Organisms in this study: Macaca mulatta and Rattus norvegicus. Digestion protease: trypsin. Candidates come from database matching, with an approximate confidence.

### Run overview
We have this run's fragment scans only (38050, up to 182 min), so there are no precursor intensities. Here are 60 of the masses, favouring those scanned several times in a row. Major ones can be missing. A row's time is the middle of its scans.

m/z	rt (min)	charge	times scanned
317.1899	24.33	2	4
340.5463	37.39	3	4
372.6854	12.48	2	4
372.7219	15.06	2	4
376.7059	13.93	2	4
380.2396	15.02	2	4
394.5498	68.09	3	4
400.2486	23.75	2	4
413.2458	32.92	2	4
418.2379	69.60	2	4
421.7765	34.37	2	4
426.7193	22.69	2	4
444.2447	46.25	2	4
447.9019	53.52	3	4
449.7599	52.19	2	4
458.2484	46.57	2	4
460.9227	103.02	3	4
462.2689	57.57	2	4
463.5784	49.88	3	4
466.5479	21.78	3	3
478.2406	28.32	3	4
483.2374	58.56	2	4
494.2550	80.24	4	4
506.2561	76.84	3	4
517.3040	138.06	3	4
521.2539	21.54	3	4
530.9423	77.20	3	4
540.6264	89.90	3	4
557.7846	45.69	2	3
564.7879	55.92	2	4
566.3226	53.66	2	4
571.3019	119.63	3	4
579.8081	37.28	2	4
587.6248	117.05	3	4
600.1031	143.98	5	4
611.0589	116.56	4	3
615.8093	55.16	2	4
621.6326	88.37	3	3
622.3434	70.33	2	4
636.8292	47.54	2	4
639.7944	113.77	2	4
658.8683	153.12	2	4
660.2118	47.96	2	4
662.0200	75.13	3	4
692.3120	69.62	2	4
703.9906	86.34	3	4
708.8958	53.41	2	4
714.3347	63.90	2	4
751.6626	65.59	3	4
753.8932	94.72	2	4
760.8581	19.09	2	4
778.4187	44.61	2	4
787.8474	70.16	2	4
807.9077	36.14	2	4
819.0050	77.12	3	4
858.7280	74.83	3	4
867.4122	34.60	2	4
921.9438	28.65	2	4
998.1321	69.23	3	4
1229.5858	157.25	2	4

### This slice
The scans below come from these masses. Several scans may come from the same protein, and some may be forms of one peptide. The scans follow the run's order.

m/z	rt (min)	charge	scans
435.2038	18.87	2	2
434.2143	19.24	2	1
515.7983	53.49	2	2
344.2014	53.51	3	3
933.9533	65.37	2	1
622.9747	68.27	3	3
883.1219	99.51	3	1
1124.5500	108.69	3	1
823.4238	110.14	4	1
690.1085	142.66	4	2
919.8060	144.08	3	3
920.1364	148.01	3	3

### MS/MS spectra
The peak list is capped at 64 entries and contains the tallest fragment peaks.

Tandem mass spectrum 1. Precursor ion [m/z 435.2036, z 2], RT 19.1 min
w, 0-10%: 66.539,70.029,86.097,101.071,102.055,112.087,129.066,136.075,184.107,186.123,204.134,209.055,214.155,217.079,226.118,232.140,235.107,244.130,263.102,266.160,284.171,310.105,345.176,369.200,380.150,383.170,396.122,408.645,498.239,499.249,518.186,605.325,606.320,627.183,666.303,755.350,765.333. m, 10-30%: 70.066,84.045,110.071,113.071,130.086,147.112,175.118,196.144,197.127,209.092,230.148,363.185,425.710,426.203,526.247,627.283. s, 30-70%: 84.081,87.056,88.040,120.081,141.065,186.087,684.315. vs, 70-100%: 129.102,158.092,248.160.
Top hit: NAGTYDTK
Reliability: 0.99
Interpreted peaks:
y1-18 129.102
y2 248.160
a2 158.092
K-17 immonium 84.081
y6 684.315
D immonium 88.040
b2 186.087
a1 87.056
y5 627.283
y1 147.112
y4 526.247
y1-17 130.086
prec-18^2 426.203
y3 363.185
y2-18 230.148
Y immonium 136.075
y6-18 666.303
y3-18 345.176
y7 755.350

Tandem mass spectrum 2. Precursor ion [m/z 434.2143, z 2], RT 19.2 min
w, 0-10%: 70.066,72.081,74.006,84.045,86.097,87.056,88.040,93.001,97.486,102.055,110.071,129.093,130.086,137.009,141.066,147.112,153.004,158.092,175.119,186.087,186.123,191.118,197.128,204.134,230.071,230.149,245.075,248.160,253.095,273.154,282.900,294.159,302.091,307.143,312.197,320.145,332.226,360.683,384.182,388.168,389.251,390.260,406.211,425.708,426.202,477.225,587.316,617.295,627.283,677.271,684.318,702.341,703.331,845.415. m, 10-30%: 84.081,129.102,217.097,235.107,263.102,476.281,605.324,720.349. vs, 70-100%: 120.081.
Top hit: FDESGKGK
Reliability: 0.99
Interpreted peaks:
F immonium 120.081
y1-18 129.102
y6 605.324
a2 235.107
y7 720.349
b2 263.102
y5 476.281
K-17 immonium 84.081
y6-18 587.316
y1 147.112
y2 204.134
y2-18 186.123
y4 389.251
D immonium 88.040
E-18 immonium 84.045
E immonium 102.055
y1-17 130.086
internal DE 245.075
y7-18 702.341
y3 332.226
internal SGK 273.154
y7^2 360.683
y7-17 703.331
y6-18^2 294.159

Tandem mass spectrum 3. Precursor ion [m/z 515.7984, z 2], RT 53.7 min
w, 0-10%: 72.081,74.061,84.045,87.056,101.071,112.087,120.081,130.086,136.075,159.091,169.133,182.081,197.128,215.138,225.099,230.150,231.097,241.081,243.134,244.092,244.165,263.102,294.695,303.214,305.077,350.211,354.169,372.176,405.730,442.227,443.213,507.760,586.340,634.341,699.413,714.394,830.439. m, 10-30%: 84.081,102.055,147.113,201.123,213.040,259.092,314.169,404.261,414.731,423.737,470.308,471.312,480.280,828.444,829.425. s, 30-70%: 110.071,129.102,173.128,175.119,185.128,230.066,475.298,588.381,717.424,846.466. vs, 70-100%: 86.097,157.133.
Top hit: ALEELATKR
Reliability: 0.99
Interpreted peaks:
a2 157.133
L/I immonium 86.097
y7 846.466
b2 185.128
y6 717.424
y4 475.298
y5 588.381
y1 175.119
K-17 immonium 84.081
y7-18^2 414.731
y3 404.261
y7^2 423.737
y8^2 480.280
internal EE 259.092
b3 314.169
E immonium 102.055
b4 443.213
internal LE 243.134
internal LEE 372.176
E-18 immonium 84.045
internal LE-28 215.138
internal EE-18 241.081
y6-18^2 350.211
y6-18 699.413
y5^2 294.695
y2 303.214
T immonium 74.061
internal EE-28 231.097
R-17 immonium 112.087
internal TK 230.150

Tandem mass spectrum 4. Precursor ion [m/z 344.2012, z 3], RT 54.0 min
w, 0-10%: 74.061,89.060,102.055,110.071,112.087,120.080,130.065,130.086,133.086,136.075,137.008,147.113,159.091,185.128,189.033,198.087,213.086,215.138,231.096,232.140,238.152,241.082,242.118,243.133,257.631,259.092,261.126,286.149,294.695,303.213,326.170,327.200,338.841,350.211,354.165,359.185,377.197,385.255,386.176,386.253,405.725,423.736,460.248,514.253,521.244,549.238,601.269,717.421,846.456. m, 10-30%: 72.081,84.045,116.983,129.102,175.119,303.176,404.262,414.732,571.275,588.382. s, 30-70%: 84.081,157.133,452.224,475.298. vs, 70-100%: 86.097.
The same neutral mass as scan 3, at another charge and at about the same time. Recurring here: that scan's y1, y2, y3, y4, y5, y5^2, y6 and y7^2.
Top hit: ALEELATKR
Reliability: 0.99
Interpreted peaks:
L/I immonium 86.097
K-17 immonium 84.081
a2 157.133
y4 475.298
y1 175.119
y7-18^2 414.732
y5 588.382
y3 404.262
E-18 immonium 84.045
internal LE-28 215.138
y6 717.421
internal EE 259.092
E immonium 102.055
internal EE-28 231.096
y6-18^2 350.211
b2 185.128
internal LE 243.133
y5^2 294.695
internal EE-18 241.082
R-17 immonium 112.087
y2 303.213
y7^2 423.736
T immonium 74.061
y4^2 238.152
y3-18 386.253

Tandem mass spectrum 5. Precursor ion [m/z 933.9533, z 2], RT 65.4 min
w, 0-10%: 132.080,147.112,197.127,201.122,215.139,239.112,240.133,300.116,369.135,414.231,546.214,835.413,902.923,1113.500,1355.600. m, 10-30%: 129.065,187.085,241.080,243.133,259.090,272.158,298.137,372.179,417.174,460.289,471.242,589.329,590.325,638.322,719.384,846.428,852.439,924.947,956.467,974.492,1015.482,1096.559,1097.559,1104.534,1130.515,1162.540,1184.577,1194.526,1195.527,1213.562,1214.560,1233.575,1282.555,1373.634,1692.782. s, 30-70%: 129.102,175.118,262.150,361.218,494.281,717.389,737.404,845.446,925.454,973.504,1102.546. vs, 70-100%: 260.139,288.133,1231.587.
Top hit: ITHTGQVYDDKDYRR
Reliability: 0.90
Interpreted peaks:
prec-17^2 925.454
y1 175.118
y3 494.281
b7 737.404
b9 1015.482
prec-18^2 924.947
b10 1130.515
y6 852.439
b12 1373.634
b7-18 719.384
b6 638.322
b14 1692.782
b2-18 197.127
b2 215.139
b12-18 1355.600
y6-17 835.413
b10-17 1113.500

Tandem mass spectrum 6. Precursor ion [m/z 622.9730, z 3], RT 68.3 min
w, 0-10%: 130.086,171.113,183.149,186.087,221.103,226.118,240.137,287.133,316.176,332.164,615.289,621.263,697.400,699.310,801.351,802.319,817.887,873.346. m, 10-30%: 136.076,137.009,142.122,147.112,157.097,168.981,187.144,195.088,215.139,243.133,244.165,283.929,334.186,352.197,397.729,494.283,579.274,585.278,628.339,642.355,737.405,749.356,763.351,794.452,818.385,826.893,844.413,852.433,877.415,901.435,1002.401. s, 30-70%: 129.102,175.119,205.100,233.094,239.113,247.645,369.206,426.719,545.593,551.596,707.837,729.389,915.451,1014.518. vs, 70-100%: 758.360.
The same neutral mass as scan 5, in a different charge state, but 3 min later. Shared peaks include that scan's b2, y1, y3 and y6.
Top hit: ITHTGQVYDDKDYRR
Reliability: 0.99
Interpreted peaks:
y12^2 758.360
y11^2 707.837
y1 175.119
y3^2 247.645
y6^2 426.719
y13^3 551.596
b2 215.139
y3 494.283
y13^2 826.893
y12-18^2 749.356
a2 187.144
y13-17^2 818.385
y14^3 585.278
b3 352.197
b3-18 334.186
Y immonium 136.076
y14^2 877.415
y6 852.433
y13-18^2 817.887
internal TGQ 287.133

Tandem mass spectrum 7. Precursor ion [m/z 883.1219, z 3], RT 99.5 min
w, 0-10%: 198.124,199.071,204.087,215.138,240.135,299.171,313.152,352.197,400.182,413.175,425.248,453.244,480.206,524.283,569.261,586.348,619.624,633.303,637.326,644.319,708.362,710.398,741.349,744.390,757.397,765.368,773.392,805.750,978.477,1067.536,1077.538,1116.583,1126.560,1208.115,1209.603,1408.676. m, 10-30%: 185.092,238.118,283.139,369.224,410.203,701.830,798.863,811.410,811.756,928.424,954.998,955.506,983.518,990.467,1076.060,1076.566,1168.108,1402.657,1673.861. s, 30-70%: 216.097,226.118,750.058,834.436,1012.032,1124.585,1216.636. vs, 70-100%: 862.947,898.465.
Top hit: SQPSPQGGLAGPGPAGYSTARPMIPPR
Reliability: 0.99
Interpreted peaks:
y17^2 862.947
y18^2 898.465
y23^2 1124.585
b2 216.097
y21^2 1012.032
y16^2 834.436
y25^2 1216.636
internal QP 226.118
y20^2 983.518
internal PS 185.092
y22^2 M+1 1076.566
y19^2 M+1 955.506
internal QPSP 410.203
y3 369.224
y24^2 1168.108
internal PQG 283.139
y22^2 1076.060
y19^2 954.998
internal PQGGL 453.244
b2-17 199.071
b3 313.152
y6 710.398
internal PQGGLA 524.283
internal GGLA 299.171
y14^2 757.397
internal QP-28 198.124
y25-17^2 1208.115
b12 1077.538
y22-17^2 1067.536
y3-17 352.197
b4 400.182
b5-17 480.206
y7-17^2 425.248

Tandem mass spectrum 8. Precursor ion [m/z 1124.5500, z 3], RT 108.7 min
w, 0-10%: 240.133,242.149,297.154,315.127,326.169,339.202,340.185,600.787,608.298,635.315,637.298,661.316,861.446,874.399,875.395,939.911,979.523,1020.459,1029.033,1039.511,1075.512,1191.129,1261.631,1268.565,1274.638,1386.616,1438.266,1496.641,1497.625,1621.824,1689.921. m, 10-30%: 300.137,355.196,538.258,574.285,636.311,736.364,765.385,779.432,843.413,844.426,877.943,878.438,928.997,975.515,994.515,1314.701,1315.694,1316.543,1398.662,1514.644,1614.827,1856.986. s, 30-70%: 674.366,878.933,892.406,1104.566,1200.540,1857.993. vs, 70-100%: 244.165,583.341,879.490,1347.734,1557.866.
Top hit: TPGPPSAQSS(+79.97)PIDAQPAMPLPQKDPAQPLEPK selected as M+1
Reliability: 0.80
Could also be: TPGPPSAQS(+79.97)SPIDAQPAMPLPQKDPAQPLEPK selected as M+1 (0.10)
Positional isomers that this scan does not fully resolve.
Interpreted peaks for the first candidate:
y2 244.165
y8 879.490
y14 1557.866
y12 1347.734
y5 583.341
b10-98 892.406
b12 1200.540
y17 M+1 1857.993
y12^2 674.366
y17 1856.986
y17^2 928.997
b8 736.364
y14^2 779.432
y3-18 355.196
y9 994.515
b15 1514.644
internal PAM 300.137
y23^2 1274.638
internal AQP 297.154
internal PLE 340.185
b15-18 1496.641
y22^2 1191.129
b15-17 1497.625
internal LPQ 339.202
internal PID 326.169
b7 608.298
internal DAQ 315.127

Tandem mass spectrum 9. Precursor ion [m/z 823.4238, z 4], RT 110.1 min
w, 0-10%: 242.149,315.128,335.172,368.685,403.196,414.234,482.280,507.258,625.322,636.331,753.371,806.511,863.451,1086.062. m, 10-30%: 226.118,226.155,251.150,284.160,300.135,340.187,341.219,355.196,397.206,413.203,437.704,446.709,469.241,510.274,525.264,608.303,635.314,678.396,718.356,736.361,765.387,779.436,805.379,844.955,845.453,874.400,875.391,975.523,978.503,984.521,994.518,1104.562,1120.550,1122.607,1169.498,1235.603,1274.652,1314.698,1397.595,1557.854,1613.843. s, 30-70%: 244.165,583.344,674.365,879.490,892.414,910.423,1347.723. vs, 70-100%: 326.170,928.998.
Top hit: TPGPPSAQSSPIDAQPAMPLPQKDPAQPLEPK
Reliability: 0.90
Interpreted peaks:
y17^2 928.998
internal PID 326.170
b10 910.423
y2 244.165
b10-18 892.414
y8 879.490
y12^2 674.365
y12 1347.723
y5 583.344
y14^2 779.436
internal PIDAQ 525.264
b8 736.361
y14 1557.854
internal PAM 300.135
b12 1120.550
b9-18 805.379
y9 994.518
y15^2 M+1 845.453
internal PAMPL 510.274
b7 608.303
internal PIDA 397.206
y3-18 355.196
internal QP 226.118
y2-18 226.155
internal PQKD 469.241
y15^2 844.955
internal PLE 340.187
b8-18 718.356
y18-17^2 984.521
y10 1122.607
internal SPID 413.203
y20^2 1086.062
b4-18 335.172
internal DAQ 315.128
internal PGPPSA 507.258
internal PAQPLE 636.331

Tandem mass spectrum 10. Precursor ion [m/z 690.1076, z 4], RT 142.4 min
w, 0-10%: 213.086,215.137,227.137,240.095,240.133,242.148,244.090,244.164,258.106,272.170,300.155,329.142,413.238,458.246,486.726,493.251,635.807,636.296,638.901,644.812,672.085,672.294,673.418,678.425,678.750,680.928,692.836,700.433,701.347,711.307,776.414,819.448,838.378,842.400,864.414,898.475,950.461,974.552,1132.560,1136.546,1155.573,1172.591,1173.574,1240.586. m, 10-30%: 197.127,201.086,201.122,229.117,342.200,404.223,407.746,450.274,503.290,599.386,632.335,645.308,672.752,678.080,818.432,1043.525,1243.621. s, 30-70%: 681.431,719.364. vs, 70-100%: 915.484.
Top hit: QKEVNENFAIDLIAEQPVSEVQTR
Reliability: 0.99
Interpreted peaks:
y8 915.484
y6 719.364
y7 818.432
y4 503.290
internal IDL 342.200
internal AE 201.086
internal EV 229.117
y3 404.223
internal EV-28 201.122
y5 632.335
internal PV 197.127
y9 1043.525
y11 1243.621
b10 1173.574
internal AIDL 413.238
internal AEQ 329.142
b11^2 644.812
y8^2 458.246
b11-17^2 636.296
b7 842.400
b12^2 701.347
b2-17 240.133
b11-18^2 635.807
b5^2 300.155
y10 1172.591
internal EQ-18 240.095
b8-17^2 486.726
b10-18 1155.573
internal NE 244.090
b12-17^2 692.836
y8-17 898.475
internal EQ 258.106

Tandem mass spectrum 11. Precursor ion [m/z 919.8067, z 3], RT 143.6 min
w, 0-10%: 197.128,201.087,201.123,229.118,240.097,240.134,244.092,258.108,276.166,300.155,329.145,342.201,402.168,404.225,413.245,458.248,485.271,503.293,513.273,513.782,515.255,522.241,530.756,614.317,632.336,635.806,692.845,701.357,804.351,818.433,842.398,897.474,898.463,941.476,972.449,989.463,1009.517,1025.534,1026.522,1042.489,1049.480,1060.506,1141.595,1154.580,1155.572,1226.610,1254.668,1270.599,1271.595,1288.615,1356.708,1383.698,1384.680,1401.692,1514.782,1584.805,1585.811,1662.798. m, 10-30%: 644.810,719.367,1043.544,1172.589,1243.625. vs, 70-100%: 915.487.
Same neutral mass as scan 10, in a different charge state. The peaks in common include scan 10's y5, y6, y7, y8, y8^2, y9, y10 and y11.
Top hit: QKEVNENFAIDLIAEQPVSEVQTR
Reliability: 0.99
Interpreted peaks:
y8 915.487
y11 1243.625
y10 1172.589
y9 1043.544
y6 719.367
b11^2 644.810
y9-17 1026.522
b11 1288.615
y4 503.293
y12 1356.708
y7 818.433
y9-18^2 513.273
y8^2 458.248
b11-18^2 635.806
y3 404.225
b11-17 1271.595
b12 1401.692
b12^2 701.357
b9 1060.506
internal EV 229.118
b10-18 1155.572
y5 632.336
internal AE 201.087
internal AID 300.155
internal AEQ 329.145
internal IDL 342.201
b12-17 1384.680
y8-17 898.463
b14 1585.811
internal EQ-18 240.097
b13 1514.782
b2-17 240.134
y9-18 1025.534
b8-17 972.449
b12-17^2 692.845
y14 1584.805
y8-18 897.474
b9-17^2 522.241
internal EQ 258.108
y10-18 1154.580
b12-18 1383.698
internal EV-28 201.123
b7 842.398
internal PV 197.128
y2 276.166
internal NE 244.092
b11-18 1270.599
b4 485.271
b9^2 530.756
b8 989.463
b9-18 1042.489

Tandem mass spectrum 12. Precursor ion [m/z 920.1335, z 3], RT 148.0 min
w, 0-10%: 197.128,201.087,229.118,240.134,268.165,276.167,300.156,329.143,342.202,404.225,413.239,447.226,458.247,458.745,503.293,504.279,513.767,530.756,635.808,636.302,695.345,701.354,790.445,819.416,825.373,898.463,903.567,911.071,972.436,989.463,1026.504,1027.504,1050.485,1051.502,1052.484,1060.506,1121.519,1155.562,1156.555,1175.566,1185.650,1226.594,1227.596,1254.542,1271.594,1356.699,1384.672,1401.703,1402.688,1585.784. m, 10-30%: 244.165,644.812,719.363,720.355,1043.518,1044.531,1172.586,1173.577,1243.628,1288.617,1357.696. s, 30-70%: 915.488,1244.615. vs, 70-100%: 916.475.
Top hit: QKEVNENFAIDLIAEQPVSEVQ(+0.98)TR
Reliability: 0.35
Could also be: QKEVNENFAIDLIAEQ(+0.98)PVSEVQTR (0.30)
Positional isomers that this scan does not fully resolve.
Interpreted peaks for the first candidate:
y8 916.475
y11 1244.615
y9 1044.531
b11^2 644.812
y6 720.355
b11 1288.617
y12 1357.696
y9-17 1027.504
b11-17^2 636.302
y2 276.167
b11-17 1271.594
b10-17 1156.555
b9 1060.506
internal AID 300.156
b12 1401.703
y7 819.416
internal EV 229.118
internal AE 201.087
internal AIDL 413.239
b11-18^2 635.808
y8^2 458.745
y4 504.279
internal IDL 342.202
y11-17 1227.596
y8-18 898.463
b12-17 1384.672
internal PV 197.128
b12^2 701.354
b8 989.463
y9-18^2 513.767
b8-17 972.436
y11-18 1226.594
b7-17 825.373
b2-17 240.134
internal AEQ 329.143
internal FAID 447.226
b9^2 530.756

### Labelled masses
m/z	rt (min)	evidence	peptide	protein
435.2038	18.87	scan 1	NAGTYDTK	TPPP3
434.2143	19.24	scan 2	FDESGKGK	TPPP3
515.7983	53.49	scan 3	ALEELATKR	TPPP3
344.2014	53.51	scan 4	ALEELATKR	TPPP3
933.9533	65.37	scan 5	ITHTGQVYDDKDYRR	NADH dehydrogenase [ubiquinone] iron-sulfur protein 6, mitochondrial (A0A8J8XJQ3)
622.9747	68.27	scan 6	ITHTGQVYDDKDYRR	NADH dehydrogenase [ubiquinone] iron-sulfur protein 6, mitochondrial (A0A8J8XJQ3)
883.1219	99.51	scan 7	SQPSPQGGLAGPGPAGYSTARPMIPPR	SYNJ1
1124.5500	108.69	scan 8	TPGPPSAQSS(+79.97)PIDAQPAMPLPQKDPAQPLEPK selected as M+1 (site uncertain)	SYNJ1
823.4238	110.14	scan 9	TPGPPSAQSSPIDAQPAMPLPQKDPAQPLEPK	SYNJ1
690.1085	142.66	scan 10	QKEVNENFAIDLIAEQPVSEVQTR	NADH dehydrogenase [ubiquinone] iron-sulfur protein 6, mitochondrial (A0A8J8XJQ3)
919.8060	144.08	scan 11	QKEVNENFAIDLIAEQPVSEVQTR	NADH dehydrogenase [ubiquinone] iron-sulfur protein 6, mitochondrial (A0A8J8XJQ3)
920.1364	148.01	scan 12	QKEVNENFAIDLIAEQPVSEVQ(+0.98)TR (only a guess)	NADH dehydrogenase [ubiquinone] iron-sulfur protein 6, mitochondrial (A0A8J8XJQ3), if the peptide is right

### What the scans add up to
- Scans 1, 2, 3 and 4: 3 peptides of Tubulin polymerization-promoting protein family member 3 (TPPP3, A0A5F8APG9). These scans cover residues 78-86, 139-146 and 166-173 of its 176 residues.
- Scans 5, 6, 10 and 11: 2 peptides of NADH dehydrogenase [ubiquinone] iron-sulfur protein 6, mitochondrial (EGK_16330, A0A8J8XJQ3). These scans cover residues 39-53 and 60-83 of its 124 residues. Scan 12 may belong here too.
- Scans 7, 8 and 9: 2 peptides of Synaptojanin-1 (SYNJ1, A0A5F7ZPS5). These scans cover residues 1075-1106 and 1175-1201 of its 1311 residues.